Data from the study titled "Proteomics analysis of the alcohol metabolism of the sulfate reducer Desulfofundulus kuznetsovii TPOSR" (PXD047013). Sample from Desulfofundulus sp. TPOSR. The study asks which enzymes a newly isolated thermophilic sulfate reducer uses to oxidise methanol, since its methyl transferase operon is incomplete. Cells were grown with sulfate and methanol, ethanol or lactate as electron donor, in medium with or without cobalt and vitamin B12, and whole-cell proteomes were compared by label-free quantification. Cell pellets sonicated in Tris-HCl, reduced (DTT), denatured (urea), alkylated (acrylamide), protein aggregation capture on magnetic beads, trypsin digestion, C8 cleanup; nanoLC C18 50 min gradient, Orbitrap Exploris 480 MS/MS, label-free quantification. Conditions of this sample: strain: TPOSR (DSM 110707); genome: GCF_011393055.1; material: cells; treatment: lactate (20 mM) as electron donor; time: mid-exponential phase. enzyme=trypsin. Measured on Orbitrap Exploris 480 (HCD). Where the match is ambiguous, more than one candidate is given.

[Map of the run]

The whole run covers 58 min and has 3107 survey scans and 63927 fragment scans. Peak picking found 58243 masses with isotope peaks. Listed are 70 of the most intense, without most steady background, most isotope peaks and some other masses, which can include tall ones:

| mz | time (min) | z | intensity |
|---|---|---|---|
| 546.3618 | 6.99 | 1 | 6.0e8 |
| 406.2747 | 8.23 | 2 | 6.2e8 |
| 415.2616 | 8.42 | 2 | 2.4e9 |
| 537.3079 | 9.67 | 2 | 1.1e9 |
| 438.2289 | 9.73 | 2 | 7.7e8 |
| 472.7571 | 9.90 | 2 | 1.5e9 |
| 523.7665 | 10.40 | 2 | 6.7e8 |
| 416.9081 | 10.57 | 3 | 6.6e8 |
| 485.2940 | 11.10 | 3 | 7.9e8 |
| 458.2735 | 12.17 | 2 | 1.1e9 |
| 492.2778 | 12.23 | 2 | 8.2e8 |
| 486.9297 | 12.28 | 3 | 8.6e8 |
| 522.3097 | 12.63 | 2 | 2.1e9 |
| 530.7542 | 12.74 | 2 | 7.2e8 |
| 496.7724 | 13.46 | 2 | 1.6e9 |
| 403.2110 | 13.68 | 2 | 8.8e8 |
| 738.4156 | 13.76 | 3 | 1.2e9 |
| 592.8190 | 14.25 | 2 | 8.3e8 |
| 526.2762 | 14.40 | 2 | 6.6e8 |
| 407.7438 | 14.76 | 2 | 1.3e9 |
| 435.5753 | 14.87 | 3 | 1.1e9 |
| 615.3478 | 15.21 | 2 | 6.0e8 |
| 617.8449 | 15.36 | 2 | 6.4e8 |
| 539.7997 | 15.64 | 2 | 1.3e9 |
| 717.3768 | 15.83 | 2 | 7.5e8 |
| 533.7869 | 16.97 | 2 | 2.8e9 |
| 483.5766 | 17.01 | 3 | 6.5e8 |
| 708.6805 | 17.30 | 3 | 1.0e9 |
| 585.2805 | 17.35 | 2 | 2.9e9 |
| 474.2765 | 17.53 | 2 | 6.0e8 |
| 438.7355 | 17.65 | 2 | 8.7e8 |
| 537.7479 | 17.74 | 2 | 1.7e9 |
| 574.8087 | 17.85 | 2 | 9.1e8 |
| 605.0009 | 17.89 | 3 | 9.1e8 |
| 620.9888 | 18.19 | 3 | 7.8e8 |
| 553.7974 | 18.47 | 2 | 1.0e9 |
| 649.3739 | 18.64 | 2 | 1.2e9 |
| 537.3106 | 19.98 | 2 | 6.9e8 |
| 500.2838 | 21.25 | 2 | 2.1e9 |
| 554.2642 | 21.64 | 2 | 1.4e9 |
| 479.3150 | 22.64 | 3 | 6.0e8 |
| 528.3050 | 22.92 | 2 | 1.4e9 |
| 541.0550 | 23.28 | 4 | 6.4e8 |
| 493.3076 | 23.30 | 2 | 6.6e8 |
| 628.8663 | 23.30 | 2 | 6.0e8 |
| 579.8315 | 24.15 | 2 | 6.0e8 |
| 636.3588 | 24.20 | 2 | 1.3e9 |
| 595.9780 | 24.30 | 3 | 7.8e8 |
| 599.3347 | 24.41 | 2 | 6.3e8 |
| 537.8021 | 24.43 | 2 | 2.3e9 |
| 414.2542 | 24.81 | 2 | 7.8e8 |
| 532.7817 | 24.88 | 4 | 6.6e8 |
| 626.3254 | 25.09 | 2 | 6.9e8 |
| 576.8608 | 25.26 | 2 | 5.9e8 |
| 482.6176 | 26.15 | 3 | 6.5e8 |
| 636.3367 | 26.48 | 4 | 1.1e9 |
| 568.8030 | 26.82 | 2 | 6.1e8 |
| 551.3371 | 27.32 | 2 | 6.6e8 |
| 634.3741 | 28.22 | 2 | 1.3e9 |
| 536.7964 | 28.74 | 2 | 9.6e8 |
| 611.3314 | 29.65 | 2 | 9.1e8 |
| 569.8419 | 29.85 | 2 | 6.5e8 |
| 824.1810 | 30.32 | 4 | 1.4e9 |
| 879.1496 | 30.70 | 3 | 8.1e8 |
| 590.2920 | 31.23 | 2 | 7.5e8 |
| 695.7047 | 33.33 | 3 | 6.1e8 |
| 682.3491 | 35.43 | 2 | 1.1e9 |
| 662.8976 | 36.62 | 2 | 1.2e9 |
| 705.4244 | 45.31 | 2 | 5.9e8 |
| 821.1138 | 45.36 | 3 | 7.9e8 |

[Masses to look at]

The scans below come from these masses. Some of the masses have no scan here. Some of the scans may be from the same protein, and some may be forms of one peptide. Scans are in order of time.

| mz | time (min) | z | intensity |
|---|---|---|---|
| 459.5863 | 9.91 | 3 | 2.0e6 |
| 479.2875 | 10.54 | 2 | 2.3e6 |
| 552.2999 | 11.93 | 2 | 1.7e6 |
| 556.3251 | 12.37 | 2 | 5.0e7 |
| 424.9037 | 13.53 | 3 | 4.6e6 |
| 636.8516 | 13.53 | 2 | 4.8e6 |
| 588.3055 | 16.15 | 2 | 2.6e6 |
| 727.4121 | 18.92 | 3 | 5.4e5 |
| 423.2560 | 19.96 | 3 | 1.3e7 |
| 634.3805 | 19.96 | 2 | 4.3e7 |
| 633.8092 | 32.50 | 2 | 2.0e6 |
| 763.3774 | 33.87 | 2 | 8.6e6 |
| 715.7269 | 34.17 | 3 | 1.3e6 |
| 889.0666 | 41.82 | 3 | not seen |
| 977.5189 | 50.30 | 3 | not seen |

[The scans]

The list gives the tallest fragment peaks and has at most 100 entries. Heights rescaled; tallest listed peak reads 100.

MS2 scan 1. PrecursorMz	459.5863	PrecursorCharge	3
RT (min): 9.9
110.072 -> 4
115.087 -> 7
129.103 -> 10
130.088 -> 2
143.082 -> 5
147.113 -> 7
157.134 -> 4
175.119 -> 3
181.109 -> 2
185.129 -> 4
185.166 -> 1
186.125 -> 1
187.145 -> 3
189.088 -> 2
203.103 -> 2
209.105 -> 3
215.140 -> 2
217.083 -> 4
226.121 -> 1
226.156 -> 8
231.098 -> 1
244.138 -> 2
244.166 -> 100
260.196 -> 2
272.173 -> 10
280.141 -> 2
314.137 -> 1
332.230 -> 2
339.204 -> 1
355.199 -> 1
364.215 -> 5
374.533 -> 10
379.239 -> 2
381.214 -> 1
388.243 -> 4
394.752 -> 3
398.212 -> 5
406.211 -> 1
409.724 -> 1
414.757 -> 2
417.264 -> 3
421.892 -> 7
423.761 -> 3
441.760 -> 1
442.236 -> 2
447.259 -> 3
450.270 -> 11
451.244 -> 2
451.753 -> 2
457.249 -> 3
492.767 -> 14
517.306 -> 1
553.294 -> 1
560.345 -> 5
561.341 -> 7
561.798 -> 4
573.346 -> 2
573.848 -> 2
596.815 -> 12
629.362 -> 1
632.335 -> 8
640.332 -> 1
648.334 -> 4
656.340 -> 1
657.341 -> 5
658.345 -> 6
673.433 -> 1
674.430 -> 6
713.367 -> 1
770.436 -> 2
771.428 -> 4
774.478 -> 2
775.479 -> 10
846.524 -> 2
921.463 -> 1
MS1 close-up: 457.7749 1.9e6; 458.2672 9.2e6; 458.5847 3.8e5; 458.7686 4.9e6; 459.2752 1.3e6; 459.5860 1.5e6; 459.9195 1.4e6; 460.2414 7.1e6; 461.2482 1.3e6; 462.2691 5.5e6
Matched peaks:
492.767 → y9(2+)
596.815 → y11(2+)
374.533 → y10(3+)
272.173 → y2
632.335 → y12(2+)
421.892 → y12(3+)
364.215 → y6(2+)
398.212 → y11(3+)
110.072 → H immonium
185.129 → b2
157.134 → a2
175.119 → y1
457.249 → y8(2+)
553.294 → b11(2+)
Shortlist:
#1 IAAHAADVAREPR (0.99)
Source protein: Phosphomethylpyrimidine synthase (SAMN02745219_03344, A0A1M6M6L5, Desulfofundulus thermosubterraneus)
Apparently also in the isolation window: AATLIDGKK, 2+, precursor 458.78. Ions: b2 143.082, y1 147.113, y3 332.230, y4 447.259, y5 560.345, y7 774.478

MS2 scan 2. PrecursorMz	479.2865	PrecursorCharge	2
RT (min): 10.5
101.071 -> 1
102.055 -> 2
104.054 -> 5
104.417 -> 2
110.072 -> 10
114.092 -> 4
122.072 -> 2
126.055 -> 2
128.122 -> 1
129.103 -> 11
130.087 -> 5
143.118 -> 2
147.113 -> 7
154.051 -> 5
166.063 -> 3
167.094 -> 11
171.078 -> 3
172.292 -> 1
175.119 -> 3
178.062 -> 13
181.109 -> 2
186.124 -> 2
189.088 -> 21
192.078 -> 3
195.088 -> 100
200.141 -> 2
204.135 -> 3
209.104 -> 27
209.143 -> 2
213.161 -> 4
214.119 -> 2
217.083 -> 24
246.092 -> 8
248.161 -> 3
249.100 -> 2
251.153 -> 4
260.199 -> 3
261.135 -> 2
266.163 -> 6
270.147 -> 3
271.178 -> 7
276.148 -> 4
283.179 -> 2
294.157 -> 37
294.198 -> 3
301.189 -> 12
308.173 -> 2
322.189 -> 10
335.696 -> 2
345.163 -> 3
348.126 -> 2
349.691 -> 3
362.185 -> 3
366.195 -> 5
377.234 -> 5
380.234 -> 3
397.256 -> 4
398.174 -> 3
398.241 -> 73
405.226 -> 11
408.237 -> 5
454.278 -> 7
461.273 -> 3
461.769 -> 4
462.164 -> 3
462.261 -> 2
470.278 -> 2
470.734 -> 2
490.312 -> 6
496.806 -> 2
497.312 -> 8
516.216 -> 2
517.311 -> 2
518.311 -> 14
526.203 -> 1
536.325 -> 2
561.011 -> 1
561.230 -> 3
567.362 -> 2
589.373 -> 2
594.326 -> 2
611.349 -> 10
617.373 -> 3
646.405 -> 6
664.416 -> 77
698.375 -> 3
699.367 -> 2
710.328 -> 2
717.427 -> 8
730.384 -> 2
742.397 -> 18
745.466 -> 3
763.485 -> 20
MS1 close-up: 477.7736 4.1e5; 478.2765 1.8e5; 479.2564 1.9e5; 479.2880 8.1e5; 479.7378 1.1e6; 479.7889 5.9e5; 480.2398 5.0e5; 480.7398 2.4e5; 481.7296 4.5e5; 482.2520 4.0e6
Matched peaks:
195.088 → b2
664.416 → y6
294.157 → b3
763.485 → y7
518.311 → PLGHL internal
167.094 → a2
129.103 → y1-H2O
405.226 → PLGH internal
110.072 → H immonium
147.113 → y1
454.278 → y4
266.163 → a3
130.087 → y1-NH3
276.148 → b3-H2O
397.256 → y3
251.153 → HL internal
698.375 → b7
380.234 → y3-NH3
349.691 → b7(2+)
260.199 → y2
567.362 → y5
308.173 → LGH internal
470.278 → prec-H2O(2+)
Shortlist:
#1 GHVPLGHLK (0.99)
Source protein: Phosphomethylpyrimidine synthase (SAMN02745219_03344, A0A1M6M6L5, Desulfofundulus thermosubterraneus)

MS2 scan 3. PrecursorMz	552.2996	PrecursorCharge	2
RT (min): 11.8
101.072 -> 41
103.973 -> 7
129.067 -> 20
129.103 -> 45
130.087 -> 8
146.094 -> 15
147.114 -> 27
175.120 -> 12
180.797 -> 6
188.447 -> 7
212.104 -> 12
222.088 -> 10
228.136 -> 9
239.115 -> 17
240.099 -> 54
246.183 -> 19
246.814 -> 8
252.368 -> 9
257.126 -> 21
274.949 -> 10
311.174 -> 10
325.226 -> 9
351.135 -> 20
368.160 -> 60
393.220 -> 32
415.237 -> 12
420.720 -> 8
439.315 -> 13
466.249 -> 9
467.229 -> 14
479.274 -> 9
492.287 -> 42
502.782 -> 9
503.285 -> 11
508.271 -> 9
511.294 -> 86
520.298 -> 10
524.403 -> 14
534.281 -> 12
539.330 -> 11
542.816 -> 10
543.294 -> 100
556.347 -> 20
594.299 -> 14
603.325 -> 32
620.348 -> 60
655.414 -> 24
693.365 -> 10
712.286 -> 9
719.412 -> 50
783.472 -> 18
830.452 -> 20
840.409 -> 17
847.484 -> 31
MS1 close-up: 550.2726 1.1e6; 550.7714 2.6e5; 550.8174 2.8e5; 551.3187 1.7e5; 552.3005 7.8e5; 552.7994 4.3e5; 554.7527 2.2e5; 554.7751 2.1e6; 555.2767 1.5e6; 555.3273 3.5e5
Matched peaks:
543.294 → prec-H2O(2+)
620.348 → y5
368.160 → b3-NH3
240.099 → b2-NH3
719.412 → y6
129.103 → y1-H2O
492.287 → y4
101.072 → a1
393.220 → y3
603.325 → y5-NH3
847.484 → y7
147.114 → y1
655.414 → y6-CH4SO
257.126 → b2
556.347 → y5-CH4SO
830.452 → y7-NH3
246.183 → y2
783.472 → y7-CH4SO
239.115 → b2-H2O
840.409 → b7-H2O
594.299 → b5-H2O
467.229 → b4-NH3
520.298 → prec-CH4SO(2+)
693.365 → b6-H2O
228.136 → QV internal
466.249 → b4-H2O
130.087 → y1-NH3
Shortlist:
#1 QQQVQVM[Oxidation]VK (0.99)
Source protein: Phosphomethylpyrimidine synthase (SAMN02745219_03344, A0A1M6M6L5, Desulfofundulus thermosubterraneus)

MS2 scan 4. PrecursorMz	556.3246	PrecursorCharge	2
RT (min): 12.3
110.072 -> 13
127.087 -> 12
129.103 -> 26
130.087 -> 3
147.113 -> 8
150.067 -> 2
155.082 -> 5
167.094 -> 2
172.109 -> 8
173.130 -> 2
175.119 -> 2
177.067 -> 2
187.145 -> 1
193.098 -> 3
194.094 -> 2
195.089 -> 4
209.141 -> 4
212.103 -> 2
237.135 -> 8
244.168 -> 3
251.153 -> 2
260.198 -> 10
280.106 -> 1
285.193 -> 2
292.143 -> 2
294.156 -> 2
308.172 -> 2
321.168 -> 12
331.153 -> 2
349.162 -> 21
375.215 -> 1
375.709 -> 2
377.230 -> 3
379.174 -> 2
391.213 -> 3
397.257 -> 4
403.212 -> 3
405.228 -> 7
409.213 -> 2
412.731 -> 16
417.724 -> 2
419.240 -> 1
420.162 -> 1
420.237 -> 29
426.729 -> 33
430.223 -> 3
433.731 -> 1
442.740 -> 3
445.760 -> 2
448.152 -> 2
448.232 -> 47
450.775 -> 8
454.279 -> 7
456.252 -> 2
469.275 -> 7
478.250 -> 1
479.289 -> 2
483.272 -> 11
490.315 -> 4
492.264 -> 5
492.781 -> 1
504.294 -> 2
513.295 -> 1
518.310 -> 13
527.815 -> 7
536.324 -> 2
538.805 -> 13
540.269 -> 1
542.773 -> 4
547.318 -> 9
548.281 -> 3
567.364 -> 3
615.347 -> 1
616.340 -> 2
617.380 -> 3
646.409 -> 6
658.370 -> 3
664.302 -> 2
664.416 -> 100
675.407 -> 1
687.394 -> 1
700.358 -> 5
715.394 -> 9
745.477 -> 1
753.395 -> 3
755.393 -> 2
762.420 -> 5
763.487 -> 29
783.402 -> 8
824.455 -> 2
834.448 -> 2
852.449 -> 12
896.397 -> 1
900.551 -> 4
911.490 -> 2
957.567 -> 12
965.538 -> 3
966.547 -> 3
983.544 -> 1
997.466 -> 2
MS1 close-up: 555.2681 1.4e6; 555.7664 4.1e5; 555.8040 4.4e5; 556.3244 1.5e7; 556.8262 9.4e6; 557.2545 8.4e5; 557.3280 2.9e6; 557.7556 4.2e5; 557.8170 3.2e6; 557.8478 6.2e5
Compared with scan 2, this peptide measures about 154.08 Da heavier. Recurring here: scan 2's y1, y2, y3, y4, y5, y6 and y7. Moved by the same mass, divided by the ion's charge: that scan's b2 to 349.162 (b4 here), b3 to 448.232 (b5 here), b7 to 852.449 (b9 here), b7(2+) to 426.729 (b9(2+) here).
Matched peaks:
664.416 → y6
448.232 → b5
426.729 → b9(2+)
763.487 → y7
420.237 → a5
129.103 → y1-H2O
349.162 → b4
110.072 → H immonium
518.310 → PLGHL internal
852.449 → b9
957.567 → y9
321.168 → a4
127.087 → a2
483.272 → b10(2+)
260.198 → y2
547.318 → prec-H2O(2+)
715.394 → b8
450.775 → y8(2+)
147.113 → y1
237.135 → HV internal
527.815 → y10(2+)
405.228 → PLGH internal
454.279 → y4
155.082 → b2
209.141 → HV-CO internal
397.257 → y3
900.551 → y8
195.089 → GH internal
130.087 → y1-NH3
430.223 → b5-H2O
391.213 → PGHV internal
567.364 → y5
658.370 → b7
966.547 → b10 isotope
965.538 → b10
292.143 → PGH internal
294.156 → GHV internal
824.455 → a9
417.724 → b9-H2O(2+)
308.172 → LGH internal
167.094 → GH-CO internal
834.448 → b9-H2O
331.153 → b4-H2O
479.289 → y9(2+)
251.153 → HL internal
212.103 → b3
194.094 → b3-H2O
687.394 → a8
Shortlist:
#1 GPGHVPLGHLK (0.99)
Source protein: Phosphomethylpyrimidine synthase (SAMN02745219_03344, A0A1M6M6L5, Desulfofundulus thermosubterraneus)

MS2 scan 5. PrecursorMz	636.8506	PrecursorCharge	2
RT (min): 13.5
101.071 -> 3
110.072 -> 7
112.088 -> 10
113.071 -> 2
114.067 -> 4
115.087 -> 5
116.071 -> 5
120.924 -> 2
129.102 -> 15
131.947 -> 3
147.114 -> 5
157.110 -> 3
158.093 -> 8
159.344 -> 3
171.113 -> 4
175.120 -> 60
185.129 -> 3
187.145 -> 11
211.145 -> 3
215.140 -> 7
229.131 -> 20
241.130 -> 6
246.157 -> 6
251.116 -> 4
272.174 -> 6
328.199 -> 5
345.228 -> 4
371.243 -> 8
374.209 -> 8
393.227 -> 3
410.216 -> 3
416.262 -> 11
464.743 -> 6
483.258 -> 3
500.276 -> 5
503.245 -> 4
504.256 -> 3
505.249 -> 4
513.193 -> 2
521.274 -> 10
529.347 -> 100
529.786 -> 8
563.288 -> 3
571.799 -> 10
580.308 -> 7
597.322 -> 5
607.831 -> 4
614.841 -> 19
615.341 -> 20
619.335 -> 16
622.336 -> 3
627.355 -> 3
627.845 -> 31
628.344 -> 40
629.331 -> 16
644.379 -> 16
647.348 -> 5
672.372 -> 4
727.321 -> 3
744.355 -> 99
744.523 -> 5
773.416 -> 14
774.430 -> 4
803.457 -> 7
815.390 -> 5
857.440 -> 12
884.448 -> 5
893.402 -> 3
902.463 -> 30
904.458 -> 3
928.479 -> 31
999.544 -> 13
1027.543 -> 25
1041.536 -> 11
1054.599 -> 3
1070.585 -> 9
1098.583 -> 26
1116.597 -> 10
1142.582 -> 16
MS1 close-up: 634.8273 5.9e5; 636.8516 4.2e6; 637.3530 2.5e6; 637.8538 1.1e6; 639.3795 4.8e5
Matched peaks:
529.347 → y5
744.355 → b6
175.120 → y1
628.344 → prec-NH3(2+)
928.479 → b8
627.845 → prec-H2O(2+)
902.463 → y8
1098.583 → b10
1027.543 → b9
229.131 → y2-NH3
629.331 → b5
1142.582 → y10-NH3
644.379 → y6
773.416 → y7
857.440 → b7
416.262 → y4
187.145 → a2
1041.536 → y9-NH3
571.799 → y10-NH3(2+)
521.274 → y9-NH3(2+)
112.088 → R-NH3 immonium
1070.585 → a10
529.786 → y9(2+)
158.093 → y1-NH3
371.243 → b3
580.308 → y10(2+)
215.140 → b2
464.743 → b8(2+)
246.157 → y2
328.199 → y3-NH3
884.448 → y8-H2O
345.228 → y3
171.113 → AV internal
157.110 → y1-H2O
627.355 → y6-NH3
185.129 → IA internal
483.258 → b4-NH3
727.321 → b6-NH3
Shortlist:
#1 ITREEDIAVAR (0.99)
Source protein: Serine/threonine-protein kinase RsbT (SAMN02745219_01311, A0A1M6EWN8, Desulfofundulus thermosubterraneus)

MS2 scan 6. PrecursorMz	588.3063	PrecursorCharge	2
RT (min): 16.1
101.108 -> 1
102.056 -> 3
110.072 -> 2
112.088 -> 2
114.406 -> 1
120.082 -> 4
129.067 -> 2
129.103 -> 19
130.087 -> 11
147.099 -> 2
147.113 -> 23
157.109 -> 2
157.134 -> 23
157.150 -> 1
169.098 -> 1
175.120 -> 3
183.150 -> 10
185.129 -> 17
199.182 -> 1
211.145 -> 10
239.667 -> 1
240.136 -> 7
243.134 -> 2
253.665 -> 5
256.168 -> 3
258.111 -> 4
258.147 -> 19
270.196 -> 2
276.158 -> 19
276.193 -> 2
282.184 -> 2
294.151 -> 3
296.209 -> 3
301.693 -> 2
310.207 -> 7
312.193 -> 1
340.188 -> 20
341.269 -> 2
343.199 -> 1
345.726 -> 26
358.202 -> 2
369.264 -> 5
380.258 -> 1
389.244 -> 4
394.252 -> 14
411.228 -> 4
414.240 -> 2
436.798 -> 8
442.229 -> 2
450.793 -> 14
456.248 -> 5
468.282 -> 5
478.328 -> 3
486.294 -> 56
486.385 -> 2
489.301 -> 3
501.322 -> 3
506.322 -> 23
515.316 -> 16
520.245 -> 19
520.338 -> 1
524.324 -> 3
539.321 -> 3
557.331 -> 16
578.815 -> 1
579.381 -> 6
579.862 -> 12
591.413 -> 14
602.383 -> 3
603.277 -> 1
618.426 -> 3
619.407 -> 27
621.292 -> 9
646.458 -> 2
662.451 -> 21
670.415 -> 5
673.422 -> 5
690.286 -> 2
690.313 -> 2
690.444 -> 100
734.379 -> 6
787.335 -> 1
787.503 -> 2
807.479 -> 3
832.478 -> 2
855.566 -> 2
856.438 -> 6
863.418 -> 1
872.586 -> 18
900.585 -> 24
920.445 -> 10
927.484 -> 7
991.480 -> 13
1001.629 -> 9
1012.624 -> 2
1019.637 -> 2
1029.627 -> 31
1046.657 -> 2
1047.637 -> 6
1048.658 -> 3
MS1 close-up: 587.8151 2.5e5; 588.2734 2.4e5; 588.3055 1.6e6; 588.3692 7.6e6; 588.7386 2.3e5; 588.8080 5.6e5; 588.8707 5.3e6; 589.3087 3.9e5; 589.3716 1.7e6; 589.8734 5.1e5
Matched peaks:
157.134 → a2
147.113 → y1
520.245 → y4
129.103 → y1-H2O
185.129 → b2
991.480 → y9
130.087 → y1-NH3
920.445 → y8
621.292 → y5
927.484 → y9-CH4SO
734.379 → y6
456.248 → y4-CH4SO
294.151 → y2
102.056 → E immonium
256.168 → b3
442.229 → b5
414.240 → a5
603.277 → y5-H2O
863.418 → y7
101.108 → K immonium
Shortlist:
#1 ALAGEITPEM[Oxidation]K (0.99)
Source protein: Phosphomethylpyrimidine synthase (SAMN02745219_03344, A0A1M6M6L5, Desulfofundulus thermosubterraneus)
Apparently also in the isolation window: RLVHIAPLEK, 2+, precursor 588.37. Ions: b2 270.196, y2 276.158, b3 369.264, y3 389.244, y4 486.294, b4 506.322, y5 557.331, b5 619.407, y6 670.415, b6 690.444, y7 807.479, b8 900.585, b9 1029.627

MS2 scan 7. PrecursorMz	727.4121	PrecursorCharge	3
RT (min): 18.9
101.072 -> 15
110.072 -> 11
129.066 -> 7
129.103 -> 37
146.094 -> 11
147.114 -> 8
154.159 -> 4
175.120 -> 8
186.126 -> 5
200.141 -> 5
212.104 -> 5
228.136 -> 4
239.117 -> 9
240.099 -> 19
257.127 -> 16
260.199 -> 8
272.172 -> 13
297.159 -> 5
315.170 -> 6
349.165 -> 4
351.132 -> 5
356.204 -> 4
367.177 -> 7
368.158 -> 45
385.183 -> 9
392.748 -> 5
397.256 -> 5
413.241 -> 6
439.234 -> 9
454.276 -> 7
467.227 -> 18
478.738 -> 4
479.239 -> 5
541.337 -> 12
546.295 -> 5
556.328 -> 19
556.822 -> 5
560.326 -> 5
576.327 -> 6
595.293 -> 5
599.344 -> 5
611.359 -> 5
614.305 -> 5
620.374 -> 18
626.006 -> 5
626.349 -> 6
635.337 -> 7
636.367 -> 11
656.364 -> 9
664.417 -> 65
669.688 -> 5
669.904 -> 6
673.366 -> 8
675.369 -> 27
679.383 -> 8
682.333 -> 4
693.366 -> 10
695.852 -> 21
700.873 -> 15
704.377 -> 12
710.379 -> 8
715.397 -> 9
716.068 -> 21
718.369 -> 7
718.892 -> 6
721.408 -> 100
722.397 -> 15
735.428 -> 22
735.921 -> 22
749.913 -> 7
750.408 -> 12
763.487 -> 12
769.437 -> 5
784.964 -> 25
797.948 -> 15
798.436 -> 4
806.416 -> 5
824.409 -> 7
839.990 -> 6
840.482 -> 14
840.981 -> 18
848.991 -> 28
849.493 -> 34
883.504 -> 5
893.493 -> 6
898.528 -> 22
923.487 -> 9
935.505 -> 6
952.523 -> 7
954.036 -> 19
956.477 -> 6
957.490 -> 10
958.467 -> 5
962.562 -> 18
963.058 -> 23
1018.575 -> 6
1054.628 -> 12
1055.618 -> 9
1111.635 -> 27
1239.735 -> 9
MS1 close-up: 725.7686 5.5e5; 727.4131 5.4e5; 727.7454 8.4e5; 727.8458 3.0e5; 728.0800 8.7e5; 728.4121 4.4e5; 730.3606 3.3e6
Against scan 4, this peptide measures about 1068.58 Da heavier. The peaks in common include that scan's y1, y2, y3, y4, y6 and y7.
Matched peaks:
721.408 → prec-H2O(3+)
664.417 → y6
368.158 → b3-NH3
129.103 → y1-H2O
849.493 → y16(2+) isotope
848.991 → y16(2+)
1111.635 → y11
784.964 → y15(2+)
963.058 → y18(2+) isotope
735.428 → y14(2+)
898.528 → y17(2+)
556.328 → y11(2+)
954.036 → y18-NH3(2+)
240.099 → b2-NH3
620.374 → y12(2+)
840.981 → y16-NH3(2+) isotope
962.562 → y18(2+)
467.227 → b4-NH3
257.127 → b2
700.873 → b13-NH3(2+)
101.072 → a1
840.482 → y16-NH3(2+)
763.487 → y7
1054.628 → y10
750.408 → b14-NH3(2+)
110.072 → H immonium
693.366 → b6-H2O
385.183 → b3
239.117 → b2-H2O
923.487 → b8-H2O
1239.735 → y12
260.199 → y2
147.114 → y1
454.276 → y4
367.177 → b3-H2O
824.409 → b7-H2O
749.913 → b14-H2O(2+)
952.523 → b18-NH3(2+)
669.904 → y13(2+)
595.293 → b5-NH3
883.504 → y8-NH3
212.104 → GPG internal
200.141 → QV-CO internal
397.256 → y3
186.126 → KG internal
798.436 → b15-H2O(2+)
228.136 → QV internal
349.165 → GPGH internal
Shortlist:
#1 QQQVQVMVKGPGHVPLGHLK (0.99)
Source protein: Phosphomethylpyrimidine synthase (SAMN02745219_03344, A0A1M6M6L5, Desulfofundulus thermosubterraneus)

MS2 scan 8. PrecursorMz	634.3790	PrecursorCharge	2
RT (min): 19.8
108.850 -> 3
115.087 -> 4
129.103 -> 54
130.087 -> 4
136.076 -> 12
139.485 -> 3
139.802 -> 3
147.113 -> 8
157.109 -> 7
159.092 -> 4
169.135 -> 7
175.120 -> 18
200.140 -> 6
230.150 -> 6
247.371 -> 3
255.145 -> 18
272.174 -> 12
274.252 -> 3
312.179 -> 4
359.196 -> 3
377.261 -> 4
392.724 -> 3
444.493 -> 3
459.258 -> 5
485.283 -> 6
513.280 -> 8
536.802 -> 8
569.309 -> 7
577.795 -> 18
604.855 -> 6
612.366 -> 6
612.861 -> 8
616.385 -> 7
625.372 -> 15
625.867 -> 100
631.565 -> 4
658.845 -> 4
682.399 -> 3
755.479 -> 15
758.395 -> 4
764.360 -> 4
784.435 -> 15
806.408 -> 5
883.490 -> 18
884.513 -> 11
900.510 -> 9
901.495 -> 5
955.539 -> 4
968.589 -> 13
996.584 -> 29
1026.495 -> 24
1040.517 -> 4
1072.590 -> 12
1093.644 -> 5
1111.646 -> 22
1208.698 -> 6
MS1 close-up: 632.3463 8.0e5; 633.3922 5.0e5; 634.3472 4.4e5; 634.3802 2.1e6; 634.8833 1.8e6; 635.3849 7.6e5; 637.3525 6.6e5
Matched peaks:
625.867 → prec-NH3(2+)
996.584 → b10
1111.646 → y11
175.120 → y1
255.145 → y2-NH3
883.490 → b9
625.372 → prec-H2O(2+)
755.479 → y7
784.435 → b8
968.589 → a10
272.174 → y2
884.513 → y8
513.280 → b5
157.109 → y1-H2O
485.283 → a5
1093.644 → b11
955.539 → y9
392.724 → b8(2+)
Shortlist:
#1 RGVAEGTIVIPR (0.99)
Source protein: Phosphomethylpyrimidine synthase (SAMN02745219_03344, A0A1M6M6L5, Desulfofundulus thermosubterraneus)

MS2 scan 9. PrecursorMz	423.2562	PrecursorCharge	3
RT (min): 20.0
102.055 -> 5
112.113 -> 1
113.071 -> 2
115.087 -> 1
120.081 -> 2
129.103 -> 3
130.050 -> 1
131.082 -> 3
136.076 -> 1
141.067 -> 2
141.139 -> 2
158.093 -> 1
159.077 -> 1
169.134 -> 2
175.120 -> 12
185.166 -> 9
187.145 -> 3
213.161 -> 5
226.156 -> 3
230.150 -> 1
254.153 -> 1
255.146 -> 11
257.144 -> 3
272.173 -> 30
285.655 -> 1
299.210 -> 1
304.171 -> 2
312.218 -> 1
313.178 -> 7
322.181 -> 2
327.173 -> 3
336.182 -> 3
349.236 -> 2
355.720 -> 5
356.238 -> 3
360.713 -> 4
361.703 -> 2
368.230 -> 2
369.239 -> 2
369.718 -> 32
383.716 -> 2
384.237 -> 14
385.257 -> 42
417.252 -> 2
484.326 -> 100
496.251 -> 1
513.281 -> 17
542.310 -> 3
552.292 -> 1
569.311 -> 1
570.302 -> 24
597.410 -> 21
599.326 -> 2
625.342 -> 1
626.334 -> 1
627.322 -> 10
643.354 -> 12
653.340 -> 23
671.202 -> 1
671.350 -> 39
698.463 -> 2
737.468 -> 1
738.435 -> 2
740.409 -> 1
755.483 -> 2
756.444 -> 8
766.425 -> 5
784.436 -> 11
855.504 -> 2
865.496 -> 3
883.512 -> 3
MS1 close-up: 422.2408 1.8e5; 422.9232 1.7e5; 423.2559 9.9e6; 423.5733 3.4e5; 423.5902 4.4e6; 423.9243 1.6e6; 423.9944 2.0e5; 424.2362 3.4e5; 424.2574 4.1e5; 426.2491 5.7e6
Same neutral mass as scan 8, at another charge and at about the same time. The peaks in common include scan 8's b5, b8, y1, y2 and y7.
Matched peaks:
484.326 → y4
385.257 → y3
671.350 → b7
272.173 → y2
570.302 → b6
653.340 → b7-H2O
597.410 → y5
513.281 → b5
384.237 → b4
175.120 → y1
643.354 → a7
255.146 → y2-NH3
784.436 → b8
185.166 → IV-CO internal
756.444 → a8
102.055 → E immonium
766.425 → b8-H2O
213.161 → IV internal
542.310 → a6
131.082 → GT-CO internal
336.182 → b7(2+)
257.144 → b5(2+)
883.512 → b9
327.173 → b7-H2O(2+)
865.496 → b9-H2O
755.483 → y7
417.252 → prec-H2O(3+)
383.716 → b8-H2O(2+)
369.239 → y7-H2O(2+)
698.463 → y6
368.230 → y3-NH3
855.504 → a9
141.067 → GT-H2O internal
285.655 → b6(2+)
552.292 → b6-H2O
737.468 → y7-H2O
299.210 → y5(2+)
496.251 → b5-NH3
159.077 → GT internal
158.093 → y1-NH3
Shortlist:
#1 RGVAEGTIVIPR (0.99)
Source protein: Phosphomethylpyrimidine synthase (SAMN02745219_03344, A0A1M6M6L5, Desulfofundulus thermosubterraneus)

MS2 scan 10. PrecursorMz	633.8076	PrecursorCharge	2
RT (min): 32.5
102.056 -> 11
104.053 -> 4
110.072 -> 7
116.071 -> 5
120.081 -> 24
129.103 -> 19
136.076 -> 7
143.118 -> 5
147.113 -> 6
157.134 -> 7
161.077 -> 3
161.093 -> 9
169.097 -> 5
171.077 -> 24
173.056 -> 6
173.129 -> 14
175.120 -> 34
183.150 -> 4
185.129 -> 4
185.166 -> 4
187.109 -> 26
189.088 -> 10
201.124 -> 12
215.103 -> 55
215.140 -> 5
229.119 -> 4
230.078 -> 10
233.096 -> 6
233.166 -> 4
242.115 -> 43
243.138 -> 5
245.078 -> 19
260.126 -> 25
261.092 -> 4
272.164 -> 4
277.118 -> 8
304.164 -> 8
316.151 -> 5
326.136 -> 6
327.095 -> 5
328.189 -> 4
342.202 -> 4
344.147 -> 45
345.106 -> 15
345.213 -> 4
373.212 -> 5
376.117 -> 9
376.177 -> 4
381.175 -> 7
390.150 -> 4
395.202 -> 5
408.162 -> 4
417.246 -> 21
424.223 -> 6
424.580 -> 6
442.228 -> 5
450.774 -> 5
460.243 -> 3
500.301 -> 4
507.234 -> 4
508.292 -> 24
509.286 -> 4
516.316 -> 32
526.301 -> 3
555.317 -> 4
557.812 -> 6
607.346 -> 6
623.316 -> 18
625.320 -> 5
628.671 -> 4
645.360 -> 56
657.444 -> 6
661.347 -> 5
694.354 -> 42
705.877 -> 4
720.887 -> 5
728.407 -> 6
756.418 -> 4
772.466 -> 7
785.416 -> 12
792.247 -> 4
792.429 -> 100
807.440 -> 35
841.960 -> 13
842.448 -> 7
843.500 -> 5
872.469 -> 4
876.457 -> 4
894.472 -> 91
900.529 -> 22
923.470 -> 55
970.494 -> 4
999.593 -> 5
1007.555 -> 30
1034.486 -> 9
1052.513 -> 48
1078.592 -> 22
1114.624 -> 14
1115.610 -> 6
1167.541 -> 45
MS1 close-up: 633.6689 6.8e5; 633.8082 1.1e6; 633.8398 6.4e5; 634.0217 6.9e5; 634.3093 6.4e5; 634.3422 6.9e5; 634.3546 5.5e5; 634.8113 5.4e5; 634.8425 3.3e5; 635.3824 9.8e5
Matched peaks:
792.429 → y6
645.360 → y5
215.103 → b2
923.470 → y7
1052.513 → y8
344.147 → b3
1167.541 → y9
175.120 → y1
516.316 → y4
187.109 → a2
120.081 → F immonium
417.246 → y3
245.078 → DE internal
201.124 → EV-CO internal
102.056 → E immonium
376.117 → DEM internal
277.118 → FE internal
304.164 → y2
326.136 → b3-H2O
233.096 → EM-CO internal
316.151 → a3
390.150 → EMF-H2O internal
342.202 → EVI internal
408.162 → EMF internal
261.092 → EM internal
104.053 → M immonium
229.119 → EV internal
Shortlist:
#1 VDEMFEVIER (0.99)
Source protein: Phosphomethylpyrimidine synthase (SAMN02745219_03344, A0A1M6M6L5, Desulfofundulus thermosubterraneus)
Apparently also in the isolation window: DGGDVELVDVGADGVVKVR, 3+, precursor 633.67. Ions: b2 173.056, b3 230.078, b4 345.106, y6 657.444, y9 900.529, y10 999.593, y11 1114.624

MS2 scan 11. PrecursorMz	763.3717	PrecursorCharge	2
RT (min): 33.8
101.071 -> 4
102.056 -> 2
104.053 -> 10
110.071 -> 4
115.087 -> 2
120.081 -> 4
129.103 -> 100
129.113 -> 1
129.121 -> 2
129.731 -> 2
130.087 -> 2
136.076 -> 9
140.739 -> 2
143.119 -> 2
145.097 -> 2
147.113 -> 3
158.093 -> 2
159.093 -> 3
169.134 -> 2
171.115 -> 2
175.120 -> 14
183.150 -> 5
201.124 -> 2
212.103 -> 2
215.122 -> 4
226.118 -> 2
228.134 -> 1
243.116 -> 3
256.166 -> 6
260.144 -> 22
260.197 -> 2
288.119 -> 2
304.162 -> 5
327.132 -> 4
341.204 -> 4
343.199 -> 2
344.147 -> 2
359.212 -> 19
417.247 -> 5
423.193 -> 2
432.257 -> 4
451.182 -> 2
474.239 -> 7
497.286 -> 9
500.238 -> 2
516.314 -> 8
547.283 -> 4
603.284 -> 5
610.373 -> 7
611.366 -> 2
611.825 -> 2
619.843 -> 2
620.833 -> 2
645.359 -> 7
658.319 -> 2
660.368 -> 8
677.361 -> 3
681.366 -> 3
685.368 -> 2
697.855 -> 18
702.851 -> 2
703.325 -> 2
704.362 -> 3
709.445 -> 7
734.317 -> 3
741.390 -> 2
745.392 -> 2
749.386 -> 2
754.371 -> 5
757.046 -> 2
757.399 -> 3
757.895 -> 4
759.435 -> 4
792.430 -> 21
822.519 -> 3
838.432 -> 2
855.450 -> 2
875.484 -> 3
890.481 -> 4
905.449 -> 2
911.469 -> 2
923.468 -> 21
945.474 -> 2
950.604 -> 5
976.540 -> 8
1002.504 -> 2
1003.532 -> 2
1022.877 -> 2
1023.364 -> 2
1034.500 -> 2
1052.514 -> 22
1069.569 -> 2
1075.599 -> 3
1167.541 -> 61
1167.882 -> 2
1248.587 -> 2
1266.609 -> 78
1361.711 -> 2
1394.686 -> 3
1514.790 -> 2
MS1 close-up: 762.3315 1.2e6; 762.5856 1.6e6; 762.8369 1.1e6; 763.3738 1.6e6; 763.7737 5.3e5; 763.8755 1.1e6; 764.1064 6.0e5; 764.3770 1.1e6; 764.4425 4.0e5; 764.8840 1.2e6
Relative to scan 10, this peptide measures about 259.13 Da heavier. Recurring here: scan 10's y2, y3, y4, y5, y6, y7, y8 and y9. Shifted by that mass: that scan's b2 to 474.239 (b4 here), b3 to 603.284 (b5 here).
Matched peaks:
1266.609 → y10
1167.541 → y9
260.144 → b2
1052.514 → y8
923.468 → y7
792.430 → y6
359.212 → b3
697.855 → y11(2+)
175.120 → y1
104.053 → M immonium
516.314 → y4
645.359 → y5
474.239 → b4
603.284 → b5
754.371 → prec-H2O(2+)
417.247 → y3
304.162 → y2
341.204 → b3-H2O
120.081 → F immonium
243.116 → b2-NH3
734.317 → b6
158.093 → y1-NH3
344.147 → VDE internal
1248.587 → y10-H2O
1034.500 → y8-H2O
343.199 → KVD internal
102.056 → E immonium
129.113 → R immonium
Shortlist:
#1 MKVDEMFEVIER (0.90)
Source protein: Phosphomethylpyrimidine synthase (SAMN02745219_03344, A0A1M6M6L5, Desulfofundulus thermosubterraneus)

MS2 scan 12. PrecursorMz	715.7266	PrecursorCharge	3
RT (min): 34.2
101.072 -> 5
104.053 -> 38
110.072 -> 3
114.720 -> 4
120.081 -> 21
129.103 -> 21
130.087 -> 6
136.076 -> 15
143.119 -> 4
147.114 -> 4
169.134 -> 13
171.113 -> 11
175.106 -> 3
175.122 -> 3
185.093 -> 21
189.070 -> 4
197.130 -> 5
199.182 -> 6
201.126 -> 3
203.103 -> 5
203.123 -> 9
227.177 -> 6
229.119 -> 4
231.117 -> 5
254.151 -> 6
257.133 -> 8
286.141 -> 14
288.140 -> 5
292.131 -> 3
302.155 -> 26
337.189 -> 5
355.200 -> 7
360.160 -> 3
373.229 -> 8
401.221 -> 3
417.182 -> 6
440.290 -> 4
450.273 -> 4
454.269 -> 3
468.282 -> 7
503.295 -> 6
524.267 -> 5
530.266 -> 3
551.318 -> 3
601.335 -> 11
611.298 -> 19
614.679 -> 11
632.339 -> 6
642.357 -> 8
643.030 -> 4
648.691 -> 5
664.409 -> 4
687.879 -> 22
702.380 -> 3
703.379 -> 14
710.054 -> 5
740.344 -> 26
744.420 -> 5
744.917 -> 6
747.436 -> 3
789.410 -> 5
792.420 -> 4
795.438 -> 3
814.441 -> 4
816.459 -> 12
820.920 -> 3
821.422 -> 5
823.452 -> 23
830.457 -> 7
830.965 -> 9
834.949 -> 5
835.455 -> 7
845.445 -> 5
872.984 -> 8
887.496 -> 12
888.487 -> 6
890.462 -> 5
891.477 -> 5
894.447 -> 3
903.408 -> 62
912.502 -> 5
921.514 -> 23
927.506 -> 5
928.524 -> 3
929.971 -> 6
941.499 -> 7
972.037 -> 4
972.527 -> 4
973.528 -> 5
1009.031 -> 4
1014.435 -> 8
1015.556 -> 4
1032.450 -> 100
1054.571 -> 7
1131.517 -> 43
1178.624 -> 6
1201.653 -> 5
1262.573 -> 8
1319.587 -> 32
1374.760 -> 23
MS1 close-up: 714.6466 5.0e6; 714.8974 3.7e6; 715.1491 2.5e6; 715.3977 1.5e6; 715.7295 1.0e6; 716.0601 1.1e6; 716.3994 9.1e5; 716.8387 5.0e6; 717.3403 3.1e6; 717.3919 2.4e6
Matched peaks:
823.452 → y15(2+)
921.514 → y17(2+)
1374.760 → y12
687.879 → y12(2+)
185.093 → b2-H2O
129.103 → y1-H2O
136.076 → Y immonium
286.141 → b3-H2O
703.379 → y6
887.496 → y8
816.459 → y7
614.679 → y17(3+)
872.984 → y16(2+)
468.282 → PVGTL internal
355.200 → TPVG internal
744.917 → y13(2+) isotope
632.339 → y5
254.151 → PVG internal
503.295 → y4
1178.624 → y10
130.087 → y1-NH3
912.502 → y17-H2O(2+)
744.420 → y13(2+)
101.072 → Q immonium
203.103 → b2
710.054 → prec-NH3(3+)
147.114 → y1
972.037 → y18(2+)
1015.556 → y9
814.441 → y15-H2O(2+)
175.106 → a2
Shortlist:
#1 TTTPVGTLPVYQALAEAREK (0.99)
Source protein: Phosphomethylpyrimidine synthase (SAMN02745219_03344, A0A1M6M6L5, Desulfofundulus thermosubterraneus)

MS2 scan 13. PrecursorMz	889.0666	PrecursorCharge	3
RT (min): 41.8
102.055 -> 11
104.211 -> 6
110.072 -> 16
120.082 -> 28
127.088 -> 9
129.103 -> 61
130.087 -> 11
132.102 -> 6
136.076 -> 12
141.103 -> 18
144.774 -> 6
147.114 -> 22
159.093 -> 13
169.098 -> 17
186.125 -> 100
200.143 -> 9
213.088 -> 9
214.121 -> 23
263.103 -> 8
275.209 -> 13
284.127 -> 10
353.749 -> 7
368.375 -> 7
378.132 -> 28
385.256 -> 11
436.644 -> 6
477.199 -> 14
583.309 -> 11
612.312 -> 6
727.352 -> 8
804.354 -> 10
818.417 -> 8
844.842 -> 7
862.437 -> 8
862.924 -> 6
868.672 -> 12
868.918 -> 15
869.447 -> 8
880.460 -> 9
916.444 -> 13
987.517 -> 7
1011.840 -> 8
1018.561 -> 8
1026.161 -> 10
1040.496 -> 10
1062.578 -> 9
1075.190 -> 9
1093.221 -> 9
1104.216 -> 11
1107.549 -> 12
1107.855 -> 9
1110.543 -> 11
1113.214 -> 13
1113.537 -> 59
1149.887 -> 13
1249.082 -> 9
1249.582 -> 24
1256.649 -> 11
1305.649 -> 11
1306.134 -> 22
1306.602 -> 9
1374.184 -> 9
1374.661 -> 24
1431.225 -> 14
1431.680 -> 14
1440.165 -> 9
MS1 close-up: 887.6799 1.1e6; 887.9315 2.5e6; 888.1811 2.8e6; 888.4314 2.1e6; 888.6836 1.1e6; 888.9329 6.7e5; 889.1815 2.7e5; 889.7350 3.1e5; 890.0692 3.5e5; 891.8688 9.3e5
Matched peaks: no assignments
Shortlist: no confident match

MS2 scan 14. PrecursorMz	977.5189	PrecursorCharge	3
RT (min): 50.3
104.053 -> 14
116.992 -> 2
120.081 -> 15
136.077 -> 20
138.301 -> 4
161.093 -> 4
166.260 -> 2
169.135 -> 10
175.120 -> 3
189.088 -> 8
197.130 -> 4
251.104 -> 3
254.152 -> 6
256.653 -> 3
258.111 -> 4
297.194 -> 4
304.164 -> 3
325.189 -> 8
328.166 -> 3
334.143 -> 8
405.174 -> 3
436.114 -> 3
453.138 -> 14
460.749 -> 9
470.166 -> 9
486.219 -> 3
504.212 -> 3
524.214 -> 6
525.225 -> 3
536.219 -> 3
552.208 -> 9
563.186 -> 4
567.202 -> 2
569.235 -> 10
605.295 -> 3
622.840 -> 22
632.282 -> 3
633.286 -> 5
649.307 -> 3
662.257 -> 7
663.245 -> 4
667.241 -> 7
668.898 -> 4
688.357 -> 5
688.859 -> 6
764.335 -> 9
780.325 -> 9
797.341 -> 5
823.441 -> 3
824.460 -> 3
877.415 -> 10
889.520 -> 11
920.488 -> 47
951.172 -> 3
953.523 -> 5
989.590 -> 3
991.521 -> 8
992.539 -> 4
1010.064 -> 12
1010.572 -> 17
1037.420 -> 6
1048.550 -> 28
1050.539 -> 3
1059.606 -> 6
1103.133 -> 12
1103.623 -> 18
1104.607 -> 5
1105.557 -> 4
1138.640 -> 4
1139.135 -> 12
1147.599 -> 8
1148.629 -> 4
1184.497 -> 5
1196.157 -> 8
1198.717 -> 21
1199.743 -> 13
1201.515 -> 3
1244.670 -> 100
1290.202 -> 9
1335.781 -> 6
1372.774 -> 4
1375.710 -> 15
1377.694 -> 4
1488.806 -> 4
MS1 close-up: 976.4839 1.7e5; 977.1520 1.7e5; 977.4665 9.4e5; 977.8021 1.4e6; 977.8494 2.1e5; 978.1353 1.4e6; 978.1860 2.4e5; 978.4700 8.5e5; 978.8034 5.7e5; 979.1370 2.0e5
Matched peaks: no assignments
Shortlist: no reliable match

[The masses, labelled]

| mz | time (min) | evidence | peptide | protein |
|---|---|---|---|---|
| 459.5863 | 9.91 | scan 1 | IAAHAADVAREPR | Phosphomethylpyrimidine synthase (A0A1M6M6L5) |
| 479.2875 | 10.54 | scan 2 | GHVPLGHLK | Phosphomethylpyrimidine synthase (A0A1M6M6L5) |
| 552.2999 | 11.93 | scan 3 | QQQVQVM[Oxidation]VK | Phosphomethylpyrimidine synthase (A0A1M6M6L5) |
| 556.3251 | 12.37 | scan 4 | GPGHVPLGHLK | Phosphomethylpyrimidine synthase (A0A1M6M6L5) |
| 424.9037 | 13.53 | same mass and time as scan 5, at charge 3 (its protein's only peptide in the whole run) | ITREEDIAVAR | Serine/threonine-protein kinase RsbT (A0A1M6EWN8) (rests on one peptide) |
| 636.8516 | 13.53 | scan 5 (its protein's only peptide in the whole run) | ITREEDIAVAR | Serine/threonine-protein kinase RsbT (A0A1M6EWN8) (rests on one peptide) |
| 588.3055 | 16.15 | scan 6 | ALAGEITPEM[Oxidation]K | Phosphomethylpyrimidine synthase (A0A1M6M6L5) |
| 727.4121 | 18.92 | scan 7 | QQQVQVMVKGPGHVPLGHLK | Phosphomethylpyrimidine synthase (A0A1M6M6L5) |
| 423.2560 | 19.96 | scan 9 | RGVAEGTIVIPR | Phosphomethylpyrimidine synthase (A0A1M6M6L5) |
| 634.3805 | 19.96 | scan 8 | RGVAEGTIVIPR | Phosphomethylpyrimidine synthase (A0A1M6M6L5) |
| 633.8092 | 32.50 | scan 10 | VDEMFEVIER | Phosphomethylpyrimidine synthase (A0A1M6M6L5) |
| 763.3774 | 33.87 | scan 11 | MKVDEMFEVIER | Phosphomethylpyrimidine synthase (A0A1M6M6L5) |
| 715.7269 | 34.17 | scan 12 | TTTPVGTLPVYQALAEAREK | Phosphomethylpyrimidine synthase (A0A1M6M6L5) |
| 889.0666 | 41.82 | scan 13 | unknown | - |
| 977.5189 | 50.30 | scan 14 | unknown | - |

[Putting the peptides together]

- Scans 1, 2, 3, 4, 6, 7, 8, 9, 10, 11 and 12: 10 peptides of Phosphomethylpyrimidine synthase (SAMN02745219_03344, A0A1M6M6L5, Desulfofundulus thermosubterraneus). These scans cover residues 8-18, 33-44, 115-134, 141-152, 258-277 and 352-364 of its 432 residues.